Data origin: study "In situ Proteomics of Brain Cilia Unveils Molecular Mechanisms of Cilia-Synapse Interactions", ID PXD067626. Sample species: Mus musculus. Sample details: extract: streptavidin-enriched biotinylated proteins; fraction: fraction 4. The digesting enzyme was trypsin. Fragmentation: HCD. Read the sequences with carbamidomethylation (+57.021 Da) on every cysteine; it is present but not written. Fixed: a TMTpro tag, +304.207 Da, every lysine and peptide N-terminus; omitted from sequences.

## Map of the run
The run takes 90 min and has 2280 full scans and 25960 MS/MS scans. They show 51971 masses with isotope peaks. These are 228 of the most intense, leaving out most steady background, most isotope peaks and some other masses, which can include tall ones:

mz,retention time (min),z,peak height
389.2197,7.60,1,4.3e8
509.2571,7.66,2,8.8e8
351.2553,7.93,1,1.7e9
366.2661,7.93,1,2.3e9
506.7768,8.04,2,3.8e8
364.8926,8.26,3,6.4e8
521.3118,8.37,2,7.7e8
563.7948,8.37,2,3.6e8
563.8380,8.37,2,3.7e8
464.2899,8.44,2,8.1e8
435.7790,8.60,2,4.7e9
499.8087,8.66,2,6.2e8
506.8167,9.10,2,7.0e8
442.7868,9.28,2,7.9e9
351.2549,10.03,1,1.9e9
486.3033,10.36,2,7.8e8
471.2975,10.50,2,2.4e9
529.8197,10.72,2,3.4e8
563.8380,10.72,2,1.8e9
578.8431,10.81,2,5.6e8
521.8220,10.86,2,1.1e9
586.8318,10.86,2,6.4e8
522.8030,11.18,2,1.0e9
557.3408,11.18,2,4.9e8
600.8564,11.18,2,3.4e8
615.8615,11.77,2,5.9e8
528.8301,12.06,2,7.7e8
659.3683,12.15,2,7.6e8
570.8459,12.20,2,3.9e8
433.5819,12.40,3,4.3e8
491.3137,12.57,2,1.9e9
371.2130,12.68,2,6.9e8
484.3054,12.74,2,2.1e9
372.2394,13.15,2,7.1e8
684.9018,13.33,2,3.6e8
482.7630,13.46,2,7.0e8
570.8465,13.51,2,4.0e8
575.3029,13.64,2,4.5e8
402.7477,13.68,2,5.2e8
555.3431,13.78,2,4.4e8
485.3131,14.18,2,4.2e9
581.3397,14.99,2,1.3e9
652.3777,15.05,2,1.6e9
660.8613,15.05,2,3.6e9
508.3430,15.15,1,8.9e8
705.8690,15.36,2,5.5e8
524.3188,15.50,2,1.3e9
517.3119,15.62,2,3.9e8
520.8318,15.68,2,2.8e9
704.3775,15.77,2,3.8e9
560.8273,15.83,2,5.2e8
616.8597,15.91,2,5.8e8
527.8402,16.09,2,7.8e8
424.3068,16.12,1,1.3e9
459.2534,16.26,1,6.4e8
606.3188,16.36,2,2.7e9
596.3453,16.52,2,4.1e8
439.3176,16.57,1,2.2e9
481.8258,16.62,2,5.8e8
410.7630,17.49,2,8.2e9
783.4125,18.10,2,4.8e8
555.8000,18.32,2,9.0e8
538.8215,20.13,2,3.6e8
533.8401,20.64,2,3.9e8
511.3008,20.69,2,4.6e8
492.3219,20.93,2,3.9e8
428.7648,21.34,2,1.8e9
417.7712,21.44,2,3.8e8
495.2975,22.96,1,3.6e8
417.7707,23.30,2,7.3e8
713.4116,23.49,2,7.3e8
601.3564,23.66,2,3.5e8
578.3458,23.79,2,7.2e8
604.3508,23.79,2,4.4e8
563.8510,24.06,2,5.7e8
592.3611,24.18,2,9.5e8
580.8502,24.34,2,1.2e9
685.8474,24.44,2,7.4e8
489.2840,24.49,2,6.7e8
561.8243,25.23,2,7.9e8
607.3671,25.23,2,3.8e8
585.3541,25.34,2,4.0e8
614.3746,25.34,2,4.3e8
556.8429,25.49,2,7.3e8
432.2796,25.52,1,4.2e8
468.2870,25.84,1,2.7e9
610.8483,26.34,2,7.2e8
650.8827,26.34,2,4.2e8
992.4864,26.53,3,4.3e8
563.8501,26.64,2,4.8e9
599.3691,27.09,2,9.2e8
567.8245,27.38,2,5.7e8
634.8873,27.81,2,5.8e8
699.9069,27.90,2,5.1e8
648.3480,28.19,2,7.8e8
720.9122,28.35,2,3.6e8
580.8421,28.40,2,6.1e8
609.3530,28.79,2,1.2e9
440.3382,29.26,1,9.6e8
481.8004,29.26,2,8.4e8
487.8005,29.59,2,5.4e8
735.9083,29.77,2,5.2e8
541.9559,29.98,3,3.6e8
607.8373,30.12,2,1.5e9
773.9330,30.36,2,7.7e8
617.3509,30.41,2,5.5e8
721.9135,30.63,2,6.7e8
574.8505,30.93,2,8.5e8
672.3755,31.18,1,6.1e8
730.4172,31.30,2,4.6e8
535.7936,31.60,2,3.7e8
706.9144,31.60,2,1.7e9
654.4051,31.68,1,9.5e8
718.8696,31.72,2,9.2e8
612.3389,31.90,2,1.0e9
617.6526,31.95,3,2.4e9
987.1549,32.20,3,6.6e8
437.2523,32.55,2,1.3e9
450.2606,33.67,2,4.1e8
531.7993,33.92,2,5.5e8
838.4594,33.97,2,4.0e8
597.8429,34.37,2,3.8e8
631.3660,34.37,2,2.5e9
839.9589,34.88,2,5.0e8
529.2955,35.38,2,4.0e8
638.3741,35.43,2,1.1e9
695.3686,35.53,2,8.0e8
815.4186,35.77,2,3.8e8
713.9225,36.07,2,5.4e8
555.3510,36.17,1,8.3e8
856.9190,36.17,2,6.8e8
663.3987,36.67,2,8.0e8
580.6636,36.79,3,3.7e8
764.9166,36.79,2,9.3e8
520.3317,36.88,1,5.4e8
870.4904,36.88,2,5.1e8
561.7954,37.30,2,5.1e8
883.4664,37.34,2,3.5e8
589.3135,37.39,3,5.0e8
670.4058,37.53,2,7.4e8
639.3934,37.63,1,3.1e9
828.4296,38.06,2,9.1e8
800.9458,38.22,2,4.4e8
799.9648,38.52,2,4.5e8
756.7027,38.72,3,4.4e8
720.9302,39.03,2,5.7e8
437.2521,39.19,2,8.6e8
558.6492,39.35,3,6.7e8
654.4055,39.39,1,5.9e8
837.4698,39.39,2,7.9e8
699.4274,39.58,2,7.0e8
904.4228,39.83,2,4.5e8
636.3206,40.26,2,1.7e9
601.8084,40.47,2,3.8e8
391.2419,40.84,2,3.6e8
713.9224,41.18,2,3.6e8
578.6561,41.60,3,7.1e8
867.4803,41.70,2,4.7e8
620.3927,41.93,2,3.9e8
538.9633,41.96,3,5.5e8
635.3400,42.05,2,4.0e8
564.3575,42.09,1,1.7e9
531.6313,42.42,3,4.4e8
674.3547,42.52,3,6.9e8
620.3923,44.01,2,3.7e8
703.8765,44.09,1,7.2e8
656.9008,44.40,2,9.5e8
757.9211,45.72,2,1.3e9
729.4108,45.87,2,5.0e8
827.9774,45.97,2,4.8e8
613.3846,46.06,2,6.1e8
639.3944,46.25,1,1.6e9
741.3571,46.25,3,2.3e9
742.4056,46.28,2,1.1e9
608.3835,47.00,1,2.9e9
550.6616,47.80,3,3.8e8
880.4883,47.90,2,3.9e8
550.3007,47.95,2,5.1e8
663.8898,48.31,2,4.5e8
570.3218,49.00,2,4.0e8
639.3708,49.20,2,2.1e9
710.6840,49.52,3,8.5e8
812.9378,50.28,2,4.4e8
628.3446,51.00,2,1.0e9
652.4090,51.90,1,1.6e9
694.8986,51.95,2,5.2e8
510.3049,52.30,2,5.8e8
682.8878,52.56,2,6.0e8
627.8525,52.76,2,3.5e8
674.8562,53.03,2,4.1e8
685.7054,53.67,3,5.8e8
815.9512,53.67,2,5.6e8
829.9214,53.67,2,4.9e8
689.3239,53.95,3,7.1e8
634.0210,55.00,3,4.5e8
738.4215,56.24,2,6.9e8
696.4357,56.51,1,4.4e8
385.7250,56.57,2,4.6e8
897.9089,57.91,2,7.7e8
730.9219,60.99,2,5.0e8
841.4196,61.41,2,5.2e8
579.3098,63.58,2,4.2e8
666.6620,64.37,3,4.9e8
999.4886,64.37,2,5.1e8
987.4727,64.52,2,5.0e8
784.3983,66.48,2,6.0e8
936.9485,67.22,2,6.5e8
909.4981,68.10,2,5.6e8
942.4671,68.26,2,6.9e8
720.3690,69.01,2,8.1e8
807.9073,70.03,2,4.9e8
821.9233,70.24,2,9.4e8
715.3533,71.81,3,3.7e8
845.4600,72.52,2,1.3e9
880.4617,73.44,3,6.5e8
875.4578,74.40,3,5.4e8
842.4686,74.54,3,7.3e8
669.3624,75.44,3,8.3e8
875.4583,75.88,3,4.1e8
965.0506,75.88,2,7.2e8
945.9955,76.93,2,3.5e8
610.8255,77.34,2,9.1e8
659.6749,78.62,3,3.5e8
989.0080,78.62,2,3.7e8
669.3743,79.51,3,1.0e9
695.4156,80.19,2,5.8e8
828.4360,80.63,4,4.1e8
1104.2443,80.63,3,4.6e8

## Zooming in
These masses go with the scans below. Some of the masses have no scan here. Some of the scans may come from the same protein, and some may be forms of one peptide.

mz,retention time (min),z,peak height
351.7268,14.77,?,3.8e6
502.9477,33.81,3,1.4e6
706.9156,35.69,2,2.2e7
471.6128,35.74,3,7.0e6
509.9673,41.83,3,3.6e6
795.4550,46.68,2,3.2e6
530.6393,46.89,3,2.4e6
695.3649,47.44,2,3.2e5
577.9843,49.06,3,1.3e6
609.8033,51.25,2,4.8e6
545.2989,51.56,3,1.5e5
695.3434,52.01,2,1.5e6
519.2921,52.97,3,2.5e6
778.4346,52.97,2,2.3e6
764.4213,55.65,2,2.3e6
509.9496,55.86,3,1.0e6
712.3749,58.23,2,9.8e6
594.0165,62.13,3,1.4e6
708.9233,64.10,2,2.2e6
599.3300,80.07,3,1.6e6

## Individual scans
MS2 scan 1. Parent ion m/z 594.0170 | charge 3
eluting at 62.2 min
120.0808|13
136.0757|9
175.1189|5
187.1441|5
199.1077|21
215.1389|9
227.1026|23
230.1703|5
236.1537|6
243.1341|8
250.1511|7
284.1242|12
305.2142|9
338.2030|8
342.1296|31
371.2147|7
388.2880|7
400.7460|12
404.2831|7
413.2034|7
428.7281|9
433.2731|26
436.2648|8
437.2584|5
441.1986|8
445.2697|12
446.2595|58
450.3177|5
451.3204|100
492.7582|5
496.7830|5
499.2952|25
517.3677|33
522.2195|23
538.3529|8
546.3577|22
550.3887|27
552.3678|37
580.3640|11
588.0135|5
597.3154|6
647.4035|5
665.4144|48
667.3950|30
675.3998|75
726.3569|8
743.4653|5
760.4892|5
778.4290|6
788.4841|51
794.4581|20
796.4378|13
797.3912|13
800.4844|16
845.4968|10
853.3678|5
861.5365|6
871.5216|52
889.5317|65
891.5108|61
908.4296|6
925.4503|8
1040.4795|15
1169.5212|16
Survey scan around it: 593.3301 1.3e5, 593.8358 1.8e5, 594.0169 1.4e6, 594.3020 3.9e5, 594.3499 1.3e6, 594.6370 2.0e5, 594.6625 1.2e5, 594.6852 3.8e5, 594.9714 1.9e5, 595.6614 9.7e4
Candidate: QIELTPEDVK
Match probability: 99%
Source protein: Nitric oxide-associated protein 1 (Noa1, Q9JJG9)
What each peak is: 451.3204 [y1], 675.3998 [b3], 889.5317 [b5], 891.5108 [y5], 446.2595 [y5^2], 871.5216 [b5-H2O], 788.4841 [b4], 665.4144 [y3], 342.1296 [int(PED)], 550.3887 [y2], 433.2731 [b1], 227.1026 [int(PE)], 546.3577 [b2], 199.1077 [int(TP)], 794.4581 [y4], 305.2142 [whole tag], 215.1389 [int(LT)], 441.1986 [int(PEDV)], 243.1341 [int(IE)], 861.5365 [a5], 496.7830 [y6^2], 760.4892 [a4], 588.0135 [prec-H2O^3], 187.1441 [int(LT-CO)], 647.4035 [a3], 437.2584 [y5-H2O^2]

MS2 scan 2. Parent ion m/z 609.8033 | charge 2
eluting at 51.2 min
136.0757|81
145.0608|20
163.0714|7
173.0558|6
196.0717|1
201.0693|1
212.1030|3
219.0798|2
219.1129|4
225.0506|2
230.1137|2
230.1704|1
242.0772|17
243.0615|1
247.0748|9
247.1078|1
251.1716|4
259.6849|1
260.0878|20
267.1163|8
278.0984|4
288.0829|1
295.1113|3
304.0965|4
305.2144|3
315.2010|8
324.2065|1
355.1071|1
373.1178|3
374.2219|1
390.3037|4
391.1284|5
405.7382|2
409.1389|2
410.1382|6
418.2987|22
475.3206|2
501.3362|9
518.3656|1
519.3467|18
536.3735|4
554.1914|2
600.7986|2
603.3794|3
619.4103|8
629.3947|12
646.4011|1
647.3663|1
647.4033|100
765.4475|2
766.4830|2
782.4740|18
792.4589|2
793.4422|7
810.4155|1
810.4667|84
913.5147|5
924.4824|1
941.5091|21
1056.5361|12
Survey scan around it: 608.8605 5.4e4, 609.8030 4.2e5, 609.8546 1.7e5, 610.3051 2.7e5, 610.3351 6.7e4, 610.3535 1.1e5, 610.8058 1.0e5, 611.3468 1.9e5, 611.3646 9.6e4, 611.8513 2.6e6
Candidate: LTQYMDGS
Match probability: 99%
Source protein: Calcium/calmodulin-dependent protein kinase type II subunit delta (Camk2d, Q6PHZ2)
What each peak is: 647.4033 [b3], 810.4667 [b4], 136.0757 [imm. Y], 418.2987 [b1], 941.5091 [b5], 260.0878 [y3-H2O], 145.0608 [y2-H2O], 782.4740 [a4], 519.3467 [b2], 1056.5361 [b6], 629.3947 [b3-H2O], 501.3362 [b2-H2O], 247.0748 [int(MD)], 619.4103 [a3], 267.1163 [int(YM-CO)], 793.4422 [b4-NH3], 163.0714 [y2], 410.1382 [int(YMD)], 173.0558 [int(DG)], 391.1284 [y4-H2O], 913.5147 [a5], 390.3037 [a1], 278.0984 [y3], 304.0965 [int(MDG)], 295.1113 [int(YM)], 305.2144 [whole tag], 212.1030 [int(TQ-H2O)], 230.1137 [int(TQ)], 409.1389 [y4], 219.0798 [int(MD-CO)], 554.1914 [y5-H2O], 600.7986 [prec-H2O^2], 792.4589 [b4-H2O], 924.4824 [b5-NH3]

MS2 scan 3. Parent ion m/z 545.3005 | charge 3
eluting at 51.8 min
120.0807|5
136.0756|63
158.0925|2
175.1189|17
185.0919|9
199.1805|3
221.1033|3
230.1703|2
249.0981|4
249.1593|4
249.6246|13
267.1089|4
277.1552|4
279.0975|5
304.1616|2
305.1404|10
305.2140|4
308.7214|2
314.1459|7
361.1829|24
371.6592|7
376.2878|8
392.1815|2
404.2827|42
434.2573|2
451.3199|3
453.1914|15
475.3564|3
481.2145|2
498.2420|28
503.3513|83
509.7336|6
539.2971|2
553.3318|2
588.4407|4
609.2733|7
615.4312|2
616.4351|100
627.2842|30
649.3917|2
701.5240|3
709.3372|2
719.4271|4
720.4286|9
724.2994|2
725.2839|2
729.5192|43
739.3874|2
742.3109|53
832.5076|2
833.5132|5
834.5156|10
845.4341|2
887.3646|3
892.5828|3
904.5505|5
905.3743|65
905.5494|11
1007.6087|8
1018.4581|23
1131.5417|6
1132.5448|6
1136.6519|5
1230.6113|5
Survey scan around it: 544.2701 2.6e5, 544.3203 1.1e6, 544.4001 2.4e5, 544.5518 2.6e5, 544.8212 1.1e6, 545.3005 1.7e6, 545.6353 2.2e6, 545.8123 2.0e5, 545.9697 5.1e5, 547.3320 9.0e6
Candidate: VVLLYDEHGER
Match probability: 99%
Source protein: Intraflagellar transport protein 172 homolog (Ift172, Q6VH22)
What each peak is: 616.4351 [b3], 503.3513 [b2], 905.3743 [y7], 136.0756 [imm. Y], 742.3109 [y6], 729.5192 [b4], 404.2827 [b1], 627.2842 [y5], 498.2420 [y4], 361.1829 [y3], 1018.4581 [y8], 175.1189 [y1], 453.1914 [y7^2], 249.6246 [y4^2], 305.1404 [y5-H2O^2], 1007.6087 [b6], 376.2878 [a1], 314.1459 [y5^2], 609.2733 [y5-H2O], 371.6592 [y6^2], 1132.5448 [y9 isotope], 1131.5417 [y9], 509.7336 [y8^2], 1230.6113 [y10], 1136.6519 [b7], 279.0975 [int(YD)], 249.1593 [int(LY-CO)], 249.0981 [int(EH-H2O)], 305.2140 [whole tag], 277.1552 [int(LY)], 588.4407 [a3], 267.1089 [int(EH)], 887.3646 [y7-H2O], 475.3564 [a2], 892.5828 [b5], 701.5240 [a4], 158.0925 [y1-NH3], 725.2839 [y6-NH3], 392.1815 [int(LYD)], 539.2971 [prec-H2O^3], 304.1616 [y2], 481.2145 [y4-NH3], 724.2994 [y6-H2O]

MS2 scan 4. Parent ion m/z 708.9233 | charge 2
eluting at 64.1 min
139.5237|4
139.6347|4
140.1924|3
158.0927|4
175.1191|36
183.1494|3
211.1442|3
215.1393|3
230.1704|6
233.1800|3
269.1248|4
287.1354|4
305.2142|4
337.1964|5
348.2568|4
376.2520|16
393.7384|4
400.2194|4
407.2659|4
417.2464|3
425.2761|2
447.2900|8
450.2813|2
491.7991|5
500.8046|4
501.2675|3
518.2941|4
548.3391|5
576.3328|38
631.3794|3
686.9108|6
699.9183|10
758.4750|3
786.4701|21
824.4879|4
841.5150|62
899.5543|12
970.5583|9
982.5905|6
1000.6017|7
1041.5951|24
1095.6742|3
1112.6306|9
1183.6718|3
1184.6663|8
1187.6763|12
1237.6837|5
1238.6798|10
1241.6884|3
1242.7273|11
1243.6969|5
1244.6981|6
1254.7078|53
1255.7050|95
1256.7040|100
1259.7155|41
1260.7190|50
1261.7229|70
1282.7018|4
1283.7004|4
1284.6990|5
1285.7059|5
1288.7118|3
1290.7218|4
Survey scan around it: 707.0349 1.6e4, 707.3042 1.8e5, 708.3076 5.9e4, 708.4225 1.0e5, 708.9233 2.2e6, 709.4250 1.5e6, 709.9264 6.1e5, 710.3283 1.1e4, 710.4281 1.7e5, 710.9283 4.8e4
Candidate: AAEPLLTLER
Match probability: 99%
Source protein: Ribosome quality control complex subunit NEMF (Nemf, Q8CCP0)
What each peak is: 841.5150 [y7], 576.3328 [b3], 175.1191 [y1], 1041.5951 [y9], 786.4701 [b5], 376.2520 [b1], 899.5543 [b6], 1242.7273 [b9], 699.9183 [prec-H2O^2], 970.5583 [y8], 447.2900 [b2], 1000.6017 [b7], 982.5905 [b7-H2O], 548.3391 [a3], 518.2941 [y4], 824.4879 [y7-NH3], 400.2194 [y3-NH3], 158.0927 [y1-NH3], 305.2142 [whole tag], 348.2568 [a1], 287.1354 [y2-NH3], 631.3794 [y5], 417.2464 [y3], 501.2675 [y4-NH3], 1095.6742 [b8-H2O], 758.4750 [a5], 425.2761 [int(PLLT)]

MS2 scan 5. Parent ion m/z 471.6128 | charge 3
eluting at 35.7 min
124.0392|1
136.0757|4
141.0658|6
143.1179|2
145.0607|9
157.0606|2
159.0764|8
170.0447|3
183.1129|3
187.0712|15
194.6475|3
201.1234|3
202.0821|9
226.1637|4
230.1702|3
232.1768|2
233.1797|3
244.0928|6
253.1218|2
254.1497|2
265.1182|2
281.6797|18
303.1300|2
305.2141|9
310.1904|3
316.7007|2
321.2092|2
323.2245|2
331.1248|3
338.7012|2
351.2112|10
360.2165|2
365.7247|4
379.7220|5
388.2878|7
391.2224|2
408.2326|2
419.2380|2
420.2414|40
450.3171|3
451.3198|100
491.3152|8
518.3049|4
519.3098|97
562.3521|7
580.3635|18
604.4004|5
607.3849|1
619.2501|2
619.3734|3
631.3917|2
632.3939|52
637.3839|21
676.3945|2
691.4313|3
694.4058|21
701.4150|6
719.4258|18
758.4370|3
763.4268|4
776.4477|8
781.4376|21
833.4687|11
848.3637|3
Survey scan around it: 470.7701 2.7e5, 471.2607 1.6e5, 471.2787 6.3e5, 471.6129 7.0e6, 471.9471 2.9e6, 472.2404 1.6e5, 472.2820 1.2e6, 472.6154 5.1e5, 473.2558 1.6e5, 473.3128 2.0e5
Candidate: DVLSGGEK
Match probability: 99%
Source protein: ATP-binding cassette sub-family D member 2 (Abcd2, Q61285) (or a close relative)
What each peak is: 451.3198 [y1], 519.3098 [b2], 632.3939 [b3], 420.2414 [b1], 781.4376 [y5], 694.4058 [y4], 637.3839 [y3], 281.6797 [y2-H2O^2], 719.4258 [b4], 580.3635 [y2], 187.0712 [int(GE)], 833.4687 [b6], 202.0821 [int(SGG)], 145.0607 [int(SG)], 305.2141 [whole tag], 491.3152 [a2], 159.0764 [int(GE-CO)], 776.4477 [b5], 562.3521 [y2-H2O], 701.4150 [b4-H2O], 244.0928 [int(GGE)], 604.4004 [a3], 763.4268 [y5-H2O], 226.1637 [y1^2], 310.1904 [y3-H2O^2], 183.1129 [int(LS-H2O)], 691.4313 [a4], 758.4370 [b5-H2O], 619.3734 [y3-H2O], 331.1248 [int(SGGE)], 201.1234 [int(LS)], 338.7012 [y4-H2O^2], 676.3945 [y4-H2O], 391.2224 [y5^2]

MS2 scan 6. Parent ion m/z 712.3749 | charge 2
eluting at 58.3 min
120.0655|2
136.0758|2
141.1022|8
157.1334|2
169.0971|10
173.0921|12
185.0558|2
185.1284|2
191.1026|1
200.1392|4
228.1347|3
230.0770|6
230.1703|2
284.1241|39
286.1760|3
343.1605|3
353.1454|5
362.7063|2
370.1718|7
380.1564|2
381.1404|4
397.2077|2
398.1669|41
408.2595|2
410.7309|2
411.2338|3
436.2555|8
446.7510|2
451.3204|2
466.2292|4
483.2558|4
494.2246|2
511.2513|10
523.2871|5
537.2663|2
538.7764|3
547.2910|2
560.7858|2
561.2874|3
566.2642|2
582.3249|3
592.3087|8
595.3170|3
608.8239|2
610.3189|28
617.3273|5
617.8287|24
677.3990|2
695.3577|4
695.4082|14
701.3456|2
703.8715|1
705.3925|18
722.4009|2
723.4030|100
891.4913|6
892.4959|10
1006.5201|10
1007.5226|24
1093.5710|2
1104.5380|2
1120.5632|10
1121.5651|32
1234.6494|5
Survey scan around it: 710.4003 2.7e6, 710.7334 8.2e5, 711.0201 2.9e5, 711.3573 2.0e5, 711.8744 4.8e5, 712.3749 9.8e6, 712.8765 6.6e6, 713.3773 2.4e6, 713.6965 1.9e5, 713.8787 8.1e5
Candidate: MSSLPADNLAT
Match probability: 99%
Source protein: Pituitary adenylate cyclase-activating polypeptide type I receptor (Adcyap1r1, P70205)
What each peak is: 723.4030 [b4], 398.1669 [int(PADN)], 284.1241 [int(PAD)], 610.3189 [b3], 705.3925 [b4-H2O], 695.4082 [a4], 173.0921 [y2-H2O], 1006.5201 [b7], 1120.5632 [b8], 169.0971 [int(PA)], 511.2513 [int(PADNL)], 436.2555 [b1], 592.3087 [b3-H2O], 141.1022 [int(PA-CO)], 891.4913 [b6], 230.0770 [int(DN)], 523.2871 [b2], 200.1392 [int(NL-CO)], 286.1760 [y3-H2O], 343.1605 [int(DNL)], 582.3249 [a3], 228.1347 [int(NL)], 157.1334 [int(LA-CO)], 701.3456 [y7], 185.1284 [int(LA)], 397.2077 [int(LPAD)], 120.0655 [y1], 408.2595 [a1], 191.1026 [y2]

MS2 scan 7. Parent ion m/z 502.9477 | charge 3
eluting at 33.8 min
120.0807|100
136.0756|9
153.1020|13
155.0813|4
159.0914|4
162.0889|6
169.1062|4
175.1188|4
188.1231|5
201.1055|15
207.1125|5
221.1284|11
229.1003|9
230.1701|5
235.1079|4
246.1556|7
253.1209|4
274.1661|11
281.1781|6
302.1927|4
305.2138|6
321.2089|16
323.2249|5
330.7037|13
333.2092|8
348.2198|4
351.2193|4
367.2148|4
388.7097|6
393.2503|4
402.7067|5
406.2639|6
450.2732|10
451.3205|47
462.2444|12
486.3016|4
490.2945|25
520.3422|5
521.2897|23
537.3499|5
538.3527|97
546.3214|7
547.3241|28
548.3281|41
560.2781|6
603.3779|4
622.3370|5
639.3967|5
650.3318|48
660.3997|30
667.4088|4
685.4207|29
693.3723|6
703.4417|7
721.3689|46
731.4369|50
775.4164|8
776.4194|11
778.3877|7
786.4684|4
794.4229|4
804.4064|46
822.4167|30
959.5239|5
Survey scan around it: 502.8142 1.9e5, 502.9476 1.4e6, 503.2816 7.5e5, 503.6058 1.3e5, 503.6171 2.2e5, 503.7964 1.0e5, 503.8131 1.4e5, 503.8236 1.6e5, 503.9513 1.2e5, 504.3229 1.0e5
Candidate: TDEATFSK
Match probability: 99%
Source protein: Acylglycerol kinase, mitochondrial (Agk, Q9ESW4)
What each peak is: 120.0807 [imm. F], 538.3527 [y2], 650.3318 [b3], 451.3205 [y1], 804.4064 [b5-H2O], 721.3689 [b4], 822.4167 [b5], 685.4207 [y3], 521.2897 [b2], 406.2639 [b1], 305.2138 [whole tag], 693.3723 [a4], 207.1125 [int(FS-CO)], 622.3370 [a3], 520.3422 [y2-H2O], 235.1079 [int(FS)], 794.4229 [a5], 786.4684 [y4], 667.4088 [y3-H2O]

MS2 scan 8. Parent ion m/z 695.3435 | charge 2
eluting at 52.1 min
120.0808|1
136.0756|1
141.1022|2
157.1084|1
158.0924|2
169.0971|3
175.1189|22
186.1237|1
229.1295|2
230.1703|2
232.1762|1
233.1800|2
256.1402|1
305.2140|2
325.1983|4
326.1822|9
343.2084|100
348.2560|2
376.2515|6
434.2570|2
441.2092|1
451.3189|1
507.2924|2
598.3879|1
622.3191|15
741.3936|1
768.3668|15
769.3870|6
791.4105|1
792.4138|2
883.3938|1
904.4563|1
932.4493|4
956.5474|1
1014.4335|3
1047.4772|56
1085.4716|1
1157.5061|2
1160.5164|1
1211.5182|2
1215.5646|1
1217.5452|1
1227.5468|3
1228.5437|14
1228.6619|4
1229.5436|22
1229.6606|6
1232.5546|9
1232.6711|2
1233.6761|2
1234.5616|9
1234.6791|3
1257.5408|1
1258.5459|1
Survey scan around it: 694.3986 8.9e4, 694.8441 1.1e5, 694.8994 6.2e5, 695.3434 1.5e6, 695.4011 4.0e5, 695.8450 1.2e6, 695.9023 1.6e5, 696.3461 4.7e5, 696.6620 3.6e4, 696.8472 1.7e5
Candidate: AMDFYDPAR
Match probability: 99%
Source protein: Bifunctional 3'-phosphoadenosine 5'-phosphosulfate synthase 2 (Papss2, O88428)
What each peak is: 343.2084 [y3], 1047.4772 [b6], 175.1189 [y1], 622.3191 [b3], 768.3668 [y6], 326.1822 [y3-NH3], 769.3870 [b4], 376.2515 [b1], 932.4493 [b5], 325.1983 [y3-H2O], 169.0971 [int(PA)], 1014.4335 [y8], 507.2924 [b2], 305.2140 [whole tag], 141.1022 [int(PA-CO)], 229.1295 [y2-NH3], 158.0924 [y1-NH3], 348.2560 [a1], 883.3938 [y7], 136.0756 [imm. Y], 120.0808 [imm. F], 1215.5646 [b8], 441.2092 [y4-NH3], 904.4563 [a5], 741.3936 [a4], 157.1084 [y1-H2O]

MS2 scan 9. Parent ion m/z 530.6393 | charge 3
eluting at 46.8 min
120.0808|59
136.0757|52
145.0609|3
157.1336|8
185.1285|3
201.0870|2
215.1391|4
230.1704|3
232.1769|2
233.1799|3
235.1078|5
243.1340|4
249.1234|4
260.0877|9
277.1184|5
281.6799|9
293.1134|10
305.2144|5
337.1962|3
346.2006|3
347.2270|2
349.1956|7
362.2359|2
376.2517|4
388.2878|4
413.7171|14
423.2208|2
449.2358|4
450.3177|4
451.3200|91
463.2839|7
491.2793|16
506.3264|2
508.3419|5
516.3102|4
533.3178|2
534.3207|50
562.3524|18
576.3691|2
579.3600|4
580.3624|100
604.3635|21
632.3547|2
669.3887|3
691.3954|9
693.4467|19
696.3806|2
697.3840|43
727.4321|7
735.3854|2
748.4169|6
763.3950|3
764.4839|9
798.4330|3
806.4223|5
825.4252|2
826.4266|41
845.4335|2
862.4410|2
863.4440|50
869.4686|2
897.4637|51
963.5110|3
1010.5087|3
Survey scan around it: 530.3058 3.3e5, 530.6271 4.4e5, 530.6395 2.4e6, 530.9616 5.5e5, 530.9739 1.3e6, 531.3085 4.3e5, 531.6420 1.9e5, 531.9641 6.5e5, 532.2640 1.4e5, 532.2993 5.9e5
Candidate: ASAYEALEK
Match probability: 99%
Source protein: Isoform 2 of Mitochondrial import receptor subunit TOM34 (Tomm34, Q9CYG7-2) (or a close relative)
What each peak is: 580.3624 [y2], 451.3200 [y1], 136.0757 [imm. Y], 897.4637 [b6], 534.3207 [b3], 697.3840 [b4], 826.4266 [b5], 693.4467 [y3], 562.3524 [y2-H2O], 293.1134 [int(YE)], 281.6799 [y2-H2O^2], 764.4839 [y4], 157.1336 [int(AL-CO)], 463.2839 [b2], 305.2144 [whole tag], 235.1078 [int(AY)], 376.2517 [b1], 215.1391 [int(LE-CO)], 516.3102 [b3-H2O], 243.1340 [int(LE)], 185.1285 [int(AL)], 798.4330 [a5], 669.3887 [a4], 347.2270 [y3^2], 506.3264 [a3], 201.0870 [int(EA)], 869.4686 [a6]

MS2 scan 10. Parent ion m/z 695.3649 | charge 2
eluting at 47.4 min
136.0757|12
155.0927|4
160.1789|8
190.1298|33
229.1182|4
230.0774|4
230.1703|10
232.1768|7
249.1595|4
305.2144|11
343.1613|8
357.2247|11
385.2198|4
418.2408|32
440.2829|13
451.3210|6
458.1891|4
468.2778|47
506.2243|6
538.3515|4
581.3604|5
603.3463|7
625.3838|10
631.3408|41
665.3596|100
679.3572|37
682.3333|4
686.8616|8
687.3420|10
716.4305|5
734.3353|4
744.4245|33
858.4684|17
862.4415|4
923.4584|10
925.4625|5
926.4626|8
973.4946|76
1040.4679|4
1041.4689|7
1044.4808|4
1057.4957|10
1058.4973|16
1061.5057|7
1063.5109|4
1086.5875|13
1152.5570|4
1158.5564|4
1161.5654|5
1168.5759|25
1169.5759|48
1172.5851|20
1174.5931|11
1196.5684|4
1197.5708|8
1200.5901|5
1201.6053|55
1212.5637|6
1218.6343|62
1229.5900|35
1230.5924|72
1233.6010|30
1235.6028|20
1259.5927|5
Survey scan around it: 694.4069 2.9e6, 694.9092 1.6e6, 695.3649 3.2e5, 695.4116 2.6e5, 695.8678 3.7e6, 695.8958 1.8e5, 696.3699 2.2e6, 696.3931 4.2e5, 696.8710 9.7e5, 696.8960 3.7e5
Candidate: no confident match

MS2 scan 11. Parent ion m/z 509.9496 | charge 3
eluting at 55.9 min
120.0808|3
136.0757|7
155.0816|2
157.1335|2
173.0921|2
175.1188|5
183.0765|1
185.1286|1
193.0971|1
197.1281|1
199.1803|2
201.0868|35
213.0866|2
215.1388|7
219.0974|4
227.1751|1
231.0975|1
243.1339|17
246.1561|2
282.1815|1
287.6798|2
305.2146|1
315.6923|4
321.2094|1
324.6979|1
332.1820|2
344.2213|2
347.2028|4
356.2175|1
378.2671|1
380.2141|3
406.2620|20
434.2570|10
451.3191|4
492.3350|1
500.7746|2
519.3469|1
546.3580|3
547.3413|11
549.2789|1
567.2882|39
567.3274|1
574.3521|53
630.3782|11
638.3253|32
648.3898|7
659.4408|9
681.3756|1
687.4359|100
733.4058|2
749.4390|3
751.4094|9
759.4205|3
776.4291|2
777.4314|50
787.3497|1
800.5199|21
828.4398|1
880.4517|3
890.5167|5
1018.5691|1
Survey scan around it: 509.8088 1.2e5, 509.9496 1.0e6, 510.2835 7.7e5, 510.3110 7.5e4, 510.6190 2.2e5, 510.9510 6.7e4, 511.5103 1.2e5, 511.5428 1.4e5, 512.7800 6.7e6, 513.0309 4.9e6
Candidate: EITELAGYTAR
Match probability: 99%
Source protein: ATP-binding cassette sub-family D member 2 (Abcd2, Q61285)
What each peak is: 777.4314 [b4], 567.2882 [y5], 638.3253 [y6], 406.2620 [a1], 243.1339 [int(EL)], 547.3413 [b2], 630.3782 [b3-H2O], 434.2570 [b1], 751.4094 [y7], 136.0757 [imm. Y], 215.1388 [int(IT)], 648.3898 [b3], 890.5167 [b5], 175.1188 [y1], 347.2028 [y3], 880.4517 [y8], 759.4205 [b4-H2O], 749.4390 [a4], 155.0816 [int(TA-H2O)], 246.1561 [y2], 213.0866 [int(TE-H2O)], 173.0921 [int(TA)], 733.4058 [y7-H2O], 157.1335 [int(LA-CO)], 519.3469 [a2], 231.0975 [int(TE)], 305.2146 [whole tag], 197.1281 [int(IT-H2O)], 185.1286 [int(LA)], 1018.5691 [b7], 549.2789 [y5-H2O]

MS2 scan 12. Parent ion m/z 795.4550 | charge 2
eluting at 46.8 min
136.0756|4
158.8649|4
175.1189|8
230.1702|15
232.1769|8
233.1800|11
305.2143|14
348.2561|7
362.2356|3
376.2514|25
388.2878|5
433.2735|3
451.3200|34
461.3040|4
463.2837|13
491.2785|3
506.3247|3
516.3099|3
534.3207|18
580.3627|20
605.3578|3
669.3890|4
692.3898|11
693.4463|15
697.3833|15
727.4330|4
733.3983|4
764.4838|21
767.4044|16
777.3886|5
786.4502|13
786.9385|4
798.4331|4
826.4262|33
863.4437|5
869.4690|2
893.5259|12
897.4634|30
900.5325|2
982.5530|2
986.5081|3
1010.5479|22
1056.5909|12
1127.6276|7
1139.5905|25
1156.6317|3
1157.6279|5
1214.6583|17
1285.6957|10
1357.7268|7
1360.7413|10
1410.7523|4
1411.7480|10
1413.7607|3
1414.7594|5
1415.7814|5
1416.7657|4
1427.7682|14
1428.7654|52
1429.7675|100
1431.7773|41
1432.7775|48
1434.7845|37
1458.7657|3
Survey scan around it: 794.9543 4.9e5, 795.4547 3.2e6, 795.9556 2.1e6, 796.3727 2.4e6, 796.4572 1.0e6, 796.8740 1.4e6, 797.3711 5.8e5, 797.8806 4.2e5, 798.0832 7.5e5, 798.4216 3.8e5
The same neutral mass as scan 9, at another charge and at about the same time. Shared peaks include that scan's b3, b4, b5, b6, y1, y2, y3 and y4.
Candidate: ASAYEALEK
Match probability: 99%
Source protein: Isoform 2 of Mitochondrial import receptor subunit TOM34 (Tomm34, Q9CYG7-2) (or a close relative)
What each peak is: 451.3200 [y1], 826.4262 [b5], 897.4634 [b6], 376.2514 [b1], 1139.5905 [b8], 1010.5479 [b7], 764.4838 [y4], 580.3627 [y2], 534.3207 [b3], 1214.6583 [y8], 693.4463 [y3], 697.3833 [b4], 305.2143 [whole tag], 786.4502 [prec-H2O^2], 463.2837 [b2], 893.5259 [y5], 1056.5909 [y6], 1127.6276 [y7], 348.2561 [a1], 786.9385 [prec-NH3^2], 669.3890 [a4], 798.4331 [a5], 136.0756 [imm. Y], 506.3247 [a3], 516.3099 [b3-H2O], 869.4690 [a6], 982.5530 [a7]

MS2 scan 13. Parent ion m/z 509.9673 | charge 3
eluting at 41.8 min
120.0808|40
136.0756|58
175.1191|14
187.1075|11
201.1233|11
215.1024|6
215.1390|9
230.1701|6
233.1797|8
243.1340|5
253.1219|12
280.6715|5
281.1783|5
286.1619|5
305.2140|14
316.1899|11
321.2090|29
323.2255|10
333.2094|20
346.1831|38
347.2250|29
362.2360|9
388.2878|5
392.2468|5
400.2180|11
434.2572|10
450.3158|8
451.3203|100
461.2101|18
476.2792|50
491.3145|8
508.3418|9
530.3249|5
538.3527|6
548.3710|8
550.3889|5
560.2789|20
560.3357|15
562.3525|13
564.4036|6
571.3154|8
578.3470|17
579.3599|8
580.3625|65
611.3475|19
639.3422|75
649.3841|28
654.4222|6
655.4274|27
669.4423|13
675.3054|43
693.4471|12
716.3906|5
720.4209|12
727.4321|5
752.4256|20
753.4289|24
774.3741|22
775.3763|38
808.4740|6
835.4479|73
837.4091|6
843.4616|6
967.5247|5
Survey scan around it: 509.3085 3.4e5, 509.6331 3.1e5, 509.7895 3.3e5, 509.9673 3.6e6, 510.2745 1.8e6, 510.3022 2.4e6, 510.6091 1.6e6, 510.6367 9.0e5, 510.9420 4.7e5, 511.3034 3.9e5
Candidate: SVSAADLEK
Match probability: 99%
Source protein: Katanin p60 ATPase-containing subunit A-like 1 (Katnal1, Q8K0T4)
What each peak is: 451.3203 [y1], 835.4479 [b6], 580.3625 [y2], 347.2250 [y3^2], 649.3841 [b4], 578.3470 [b3], 560.3357 [b3-H2O], 305.2140 [whole tag], 562.3525 [y2-H2O], 720.4209 [b5], 693.4471 [y3], 491.3145 [b2], 808.4740 [y4], 392.2468 [b1]
Likely also present: GNYLVDVDGNR, 3+, precursor 509.27. Ions: 175.1191 [y1], 346.1831 [y3], 461.2101 [y4], 476.2792 [b2], 560.2789 [y5], 639.3422 [b3], 675.3054 [y6], 752.4256 [b4], 774.3741 [y7]

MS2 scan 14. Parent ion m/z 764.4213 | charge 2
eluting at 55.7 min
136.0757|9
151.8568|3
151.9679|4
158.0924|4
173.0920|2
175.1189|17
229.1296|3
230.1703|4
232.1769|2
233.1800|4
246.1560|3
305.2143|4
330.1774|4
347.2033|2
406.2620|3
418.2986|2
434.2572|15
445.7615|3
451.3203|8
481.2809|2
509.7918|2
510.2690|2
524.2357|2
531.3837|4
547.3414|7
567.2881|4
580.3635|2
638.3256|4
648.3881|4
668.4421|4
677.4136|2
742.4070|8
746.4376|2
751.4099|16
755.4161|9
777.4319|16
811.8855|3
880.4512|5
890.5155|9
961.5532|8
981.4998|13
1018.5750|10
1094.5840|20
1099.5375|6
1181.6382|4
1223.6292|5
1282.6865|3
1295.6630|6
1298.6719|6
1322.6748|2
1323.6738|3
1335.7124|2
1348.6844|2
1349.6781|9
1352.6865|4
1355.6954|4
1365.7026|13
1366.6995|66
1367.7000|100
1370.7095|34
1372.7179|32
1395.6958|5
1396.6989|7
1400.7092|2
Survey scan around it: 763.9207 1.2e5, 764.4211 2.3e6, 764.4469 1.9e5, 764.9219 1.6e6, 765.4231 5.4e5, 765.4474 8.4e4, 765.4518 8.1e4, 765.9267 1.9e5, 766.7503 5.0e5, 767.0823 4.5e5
The same neutral mass as scan 11, in a different charge state and at about the same time. Recurring here: scan 11's b7, y1, y2, y3, y5, y6, y7 and y8.
Candidate: EITELAGYTAR
Match probability: 99%
Source protein: ATP-binding cassette sub-family D member 2 (Abcd2, Q61285)
What each peak is: 1094.5840 [y10], 175.1189 [y1], 751.4099 [y7], 777.4319 [b4], 434.2572 [b1], 981.4998 [y9], 1018.5750 [b7], 890.5155 [b5], 136.0757 [imm. Y], 755.4161 [prec-H2O^2], 961.5532 [b6], 547.3414 [b2], 880.4512 [y8], 638.3256 [y6], 1181.6382 [b8], 648.3881 [b3], 330.1774 [y3-NH3], 158.0924 [y1-NH3], 305.2143 [whole tag], 567.2881 [y5], 229.1296 [y2-NH3], 246.1560 [y2], 406.2620 [a1], 1282.6865 [b9], 1335.7124 [b10-H2O], 347.2033 [y3], 510.2690 [y4]

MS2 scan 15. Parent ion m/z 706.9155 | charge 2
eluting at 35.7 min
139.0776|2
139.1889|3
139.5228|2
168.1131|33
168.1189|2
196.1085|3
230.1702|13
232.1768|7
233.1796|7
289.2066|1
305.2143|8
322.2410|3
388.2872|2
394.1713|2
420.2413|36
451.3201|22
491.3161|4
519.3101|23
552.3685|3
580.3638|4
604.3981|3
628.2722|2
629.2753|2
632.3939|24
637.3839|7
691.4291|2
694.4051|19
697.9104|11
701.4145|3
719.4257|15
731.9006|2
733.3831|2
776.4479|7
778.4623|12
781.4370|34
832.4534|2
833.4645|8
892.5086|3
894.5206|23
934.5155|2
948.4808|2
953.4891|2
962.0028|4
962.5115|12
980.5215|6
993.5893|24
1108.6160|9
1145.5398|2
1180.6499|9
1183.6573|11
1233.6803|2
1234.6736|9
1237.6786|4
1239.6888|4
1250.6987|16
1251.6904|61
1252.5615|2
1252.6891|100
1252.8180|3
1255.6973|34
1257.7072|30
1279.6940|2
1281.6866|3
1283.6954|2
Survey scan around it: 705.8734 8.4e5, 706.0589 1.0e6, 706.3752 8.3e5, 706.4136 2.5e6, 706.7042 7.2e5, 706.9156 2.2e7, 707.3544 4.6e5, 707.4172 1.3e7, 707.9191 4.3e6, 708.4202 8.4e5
Same neutral mass as scan 5, at another charge and at about the same time. The peaks in common include that scan's b4, b5, b6, y1, y2, y3, y4 and y5.
Candidate: DVLSGGEK
Match probability: 99%
Source protein: ATP-binding cassette sub-family D member 2 (Abcd2, Q61285) (or a close relative)
What each peak is: 420.2413 [b1], 781.4370 [y5], 632.3939 [b3], 993.5893 [y7], 519.3101 [b2], 894.5206 [y6], 451.3201 [y1], 694.4051 [y4], 719.4257 [b4], 962.5115 [b7], 697.9104 [prec-H2O^2], 305.2143 [whole tag], 833.4645 [b6], 637.3839 [y3], 776.4479 [b5], 491.3161 [a2], 580.3638 [y2], 604.3981 [a3], 701.4145 [b4-H2O], 934.5155 [a7], 691.4291 [a4]

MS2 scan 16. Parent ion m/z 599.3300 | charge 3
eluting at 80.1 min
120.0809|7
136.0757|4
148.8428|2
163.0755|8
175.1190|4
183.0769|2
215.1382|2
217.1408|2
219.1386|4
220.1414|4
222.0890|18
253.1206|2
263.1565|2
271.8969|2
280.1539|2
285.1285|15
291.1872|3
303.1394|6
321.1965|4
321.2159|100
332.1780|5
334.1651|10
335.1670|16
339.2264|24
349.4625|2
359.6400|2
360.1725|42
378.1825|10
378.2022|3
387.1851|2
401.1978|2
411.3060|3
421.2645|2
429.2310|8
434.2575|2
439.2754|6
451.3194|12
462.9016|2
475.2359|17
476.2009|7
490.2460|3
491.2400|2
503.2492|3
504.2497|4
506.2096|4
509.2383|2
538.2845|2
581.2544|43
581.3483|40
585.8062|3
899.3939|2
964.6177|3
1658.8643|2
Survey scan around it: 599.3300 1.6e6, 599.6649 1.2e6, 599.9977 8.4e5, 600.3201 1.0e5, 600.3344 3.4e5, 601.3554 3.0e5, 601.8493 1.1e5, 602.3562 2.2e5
Candidate: not identified

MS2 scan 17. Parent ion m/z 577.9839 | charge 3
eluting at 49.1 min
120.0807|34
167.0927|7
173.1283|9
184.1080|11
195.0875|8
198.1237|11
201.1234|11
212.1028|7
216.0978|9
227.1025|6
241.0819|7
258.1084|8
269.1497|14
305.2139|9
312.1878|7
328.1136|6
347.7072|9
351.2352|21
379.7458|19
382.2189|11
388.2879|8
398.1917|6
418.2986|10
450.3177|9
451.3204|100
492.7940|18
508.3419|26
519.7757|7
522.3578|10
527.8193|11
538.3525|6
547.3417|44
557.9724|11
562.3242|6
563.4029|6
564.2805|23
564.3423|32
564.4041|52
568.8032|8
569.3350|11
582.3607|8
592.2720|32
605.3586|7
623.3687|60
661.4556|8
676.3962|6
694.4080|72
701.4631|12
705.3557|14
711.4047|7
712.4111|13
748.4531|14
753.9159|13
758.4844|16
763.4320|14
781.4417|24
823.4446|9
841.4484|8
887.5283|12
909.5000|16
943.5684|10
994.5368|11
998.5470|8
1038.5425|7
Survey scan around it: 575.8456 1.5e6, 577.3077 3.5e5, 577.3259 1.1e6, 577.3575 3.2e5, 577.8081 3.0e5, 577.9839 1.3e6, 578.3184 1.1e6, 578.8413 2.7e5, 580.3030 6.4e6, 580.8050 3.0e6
Candidate: LEFSQEAN[Deamidated]GK
Match probability: 99%
Source protein: Ras-related protein Rab-33A (Rab33a, P97950)
What each peak is: 451.3204 [y1], 694.4080 [b3], 623.3687 [y3], 547.3417 [b2], 120.0807 [imm. F], 508.3419 [y2], 781.4417 [b4], 909.5000 [b5], 763.4320 [b4-H2O], 418.2986 [b1], 305.2139 [whole tag], 823.4446 [y5], 347.7072 [y4^2], 216.0978 [int(SQ)], 258.1084 [int(QE)], 1038.5425 [b6], 519.7757 [y7^2], 605.3586 [y3-H2O], 312.1878 [y3^2], 676.3962 [b3-H2O]

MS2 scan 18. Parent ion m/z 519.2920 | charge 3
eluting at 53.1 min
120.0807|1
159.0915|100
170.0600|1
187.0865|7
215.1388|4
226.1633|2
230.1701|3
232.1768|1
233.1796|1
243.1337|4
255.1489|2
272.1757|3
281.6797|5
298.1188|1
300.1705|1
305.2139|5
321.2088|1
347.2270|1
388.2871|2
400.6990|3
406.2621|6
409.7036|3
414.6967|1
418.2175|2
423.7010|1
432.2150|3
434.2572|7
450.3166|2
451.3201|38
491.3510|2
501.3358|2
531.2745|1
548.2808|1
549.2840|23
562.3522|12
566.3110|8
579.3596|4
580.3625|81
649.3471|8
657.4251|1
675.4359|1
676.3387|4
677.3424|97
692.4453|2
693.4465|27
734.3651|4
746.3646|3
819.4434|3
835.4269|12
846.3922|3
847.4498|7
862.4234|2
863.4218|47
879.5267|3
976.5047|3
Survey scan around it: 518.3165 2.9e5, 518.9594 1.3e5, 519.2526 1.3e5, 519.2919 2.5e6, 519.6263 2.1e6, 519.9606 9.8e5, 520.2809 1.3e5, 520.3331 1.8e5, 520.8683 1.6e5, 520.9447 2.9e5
Candidate: EDQWLEK
Match probability: 99%
Source protein: Neural cell adhesion molecule 2 (Ncam2, O35136)
What each peak is: 159.0915 [imm. W], 677.3424 [b3], 580.3625 [y2], 863.4218 [b4], 451.3201 [y1], 693.4465 [y3], 549.2840 [b2], 562.3522 [y2-H2O], 835.4269 [a4], 649.3471 [a3], 434.2572 [b1], 406.2621 [a1], 281.6797 [y2-H2O^2], 305.2139 [whole tag], 215.1388 [int(LE-CO)], 243.1337 [int(LE)], 272.1757 [int(WL-CO)], 846.3922 [b4-NH3], 879.5267 [y4], 976.5047 [b5], 226.1633 [y1^2], 347.2270 [y3^2], 675.4359 [y3-H2O], 531.2745 [b2-H2O], 300.1705 [int(WL)]

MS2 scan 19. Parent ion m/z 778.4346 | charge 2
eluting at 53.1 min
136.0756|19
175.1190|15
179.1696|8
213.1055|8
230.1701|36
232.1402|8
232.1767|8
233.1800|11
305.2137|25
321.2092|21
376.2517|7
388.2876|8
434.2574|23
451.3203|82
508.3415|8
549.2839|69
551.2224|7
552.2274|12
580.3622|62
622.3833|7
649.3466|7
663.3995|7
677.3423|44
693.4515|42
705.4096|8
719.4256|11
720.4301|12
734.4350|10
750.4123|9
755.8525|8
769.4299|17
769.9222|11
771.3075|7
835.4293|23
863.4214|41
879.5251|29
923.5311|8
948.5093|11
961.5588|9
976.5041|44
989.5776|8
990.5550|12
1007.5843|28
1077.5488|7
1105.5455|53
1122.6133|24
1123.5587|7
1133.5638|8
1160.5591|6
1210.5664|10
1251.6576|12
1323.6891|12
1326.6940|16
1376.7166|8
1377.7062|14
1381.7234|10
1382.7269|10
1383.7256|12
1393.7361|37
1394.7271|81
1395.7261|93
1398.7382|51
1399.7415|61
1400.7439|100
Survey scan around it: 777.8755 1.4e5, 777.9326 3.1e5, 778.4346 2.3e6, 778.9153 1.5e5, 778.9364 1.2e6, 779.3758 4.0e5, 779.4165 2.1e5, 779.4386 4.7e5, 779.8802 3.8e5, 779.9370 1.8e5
The same neutral mass as scan 18, in a different charge state and at about the same time. The peaks in common include scan 18's b2, b3, b4, b5, y1, y2, y3 and y4.
Candidate: EDQWLEK
Match probability: 99%
Source protein: Neural cell adhesion molecule 2 (Ncam2, O35136)
What each peak is: 451.3203 [y1], 549.2839 [b2], 580.3622 [y2], 1105.5455 [b6], 976.5041 [b5], 677.3423 [b3], 693.4515 [y3], 863.4214 [b4], 879.5251 [y4], 1007.5843 [y5], 305.2137 [whole tag], 1122.6133 [y6], 434.2574 [b1], 835.4293 [a4], 769.4299 [prec-H2O^2], 990.5550 [y5-NH3], 948.5093 [a5], 769.9222 [prec-NH3^2], 989.5776 [y5-H2O], 649.3466 [a3], 1077.5488 [a6]

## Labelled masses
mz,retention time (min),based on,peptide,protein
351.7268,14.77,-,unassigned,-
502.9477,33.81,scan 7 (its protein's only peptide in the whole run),TDEATFSK,Agk (rests on one peptide)
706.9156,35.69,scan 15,DVLSGGEK,Abcd2 (or a close relative)
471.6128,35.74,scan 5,DVLSGGEK,Abcd2 (or a close relative)
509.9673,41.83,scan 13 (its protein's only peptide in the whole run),SVSAADLEK,Katnal1 (rests on one peptide)
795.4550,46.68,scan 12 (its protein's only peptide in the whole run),ASAYEALEK,Tomm34 (or a close relative) (rests on one peptide)
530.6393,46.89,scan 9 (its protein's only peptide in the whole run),ASAYEALEK,Tomm34 (or a close relative) (rests on one peptide)
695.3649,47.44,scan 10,unassigned,-
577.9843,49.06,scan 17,LEFSQEAN[Deamidated]GK,Rab33a
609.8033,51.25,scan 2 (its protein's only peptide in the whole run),LTQYMDGS,Camk2d (rests on one peptide)
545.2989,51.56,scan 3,VVLLYDEHGER,Ift172
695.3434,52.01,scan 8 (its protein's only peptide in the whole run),AMDFYDPAR,Papss2 (rests on one peptide)
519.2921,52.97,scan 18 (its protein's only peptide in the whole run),EDQWLEK,Ncam2 (rests on one peptide)
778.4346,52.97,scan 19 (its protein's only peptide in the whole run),EDQWLEK,Ncam2 (rests on one peptide)
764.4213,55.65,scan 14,EITELAGYTAR,Abcd2
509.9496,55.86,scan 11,EITELAGYTAR,Abcd2
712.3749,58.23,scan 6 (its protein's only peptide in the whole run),MSSLPADNLAT,Adcyap1r1 (rests on one peptide)
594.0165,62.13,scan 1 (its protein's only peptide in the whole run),QIELTPEDVK,Noa1 (rests on one peptide)
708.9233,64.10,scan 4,AAEPLLTLER,Nemf
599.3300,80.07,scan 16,unassigned,-

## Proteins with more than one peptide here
- Scans 5, 11, 14 and 15: 2 peptides of ATP-binding cassette sub-family D member 2 (Abcd2, Q61285). These scans cover residues 414-424 and 608-615 of its 741 residues. 1 of the peptides could also come from a close relative.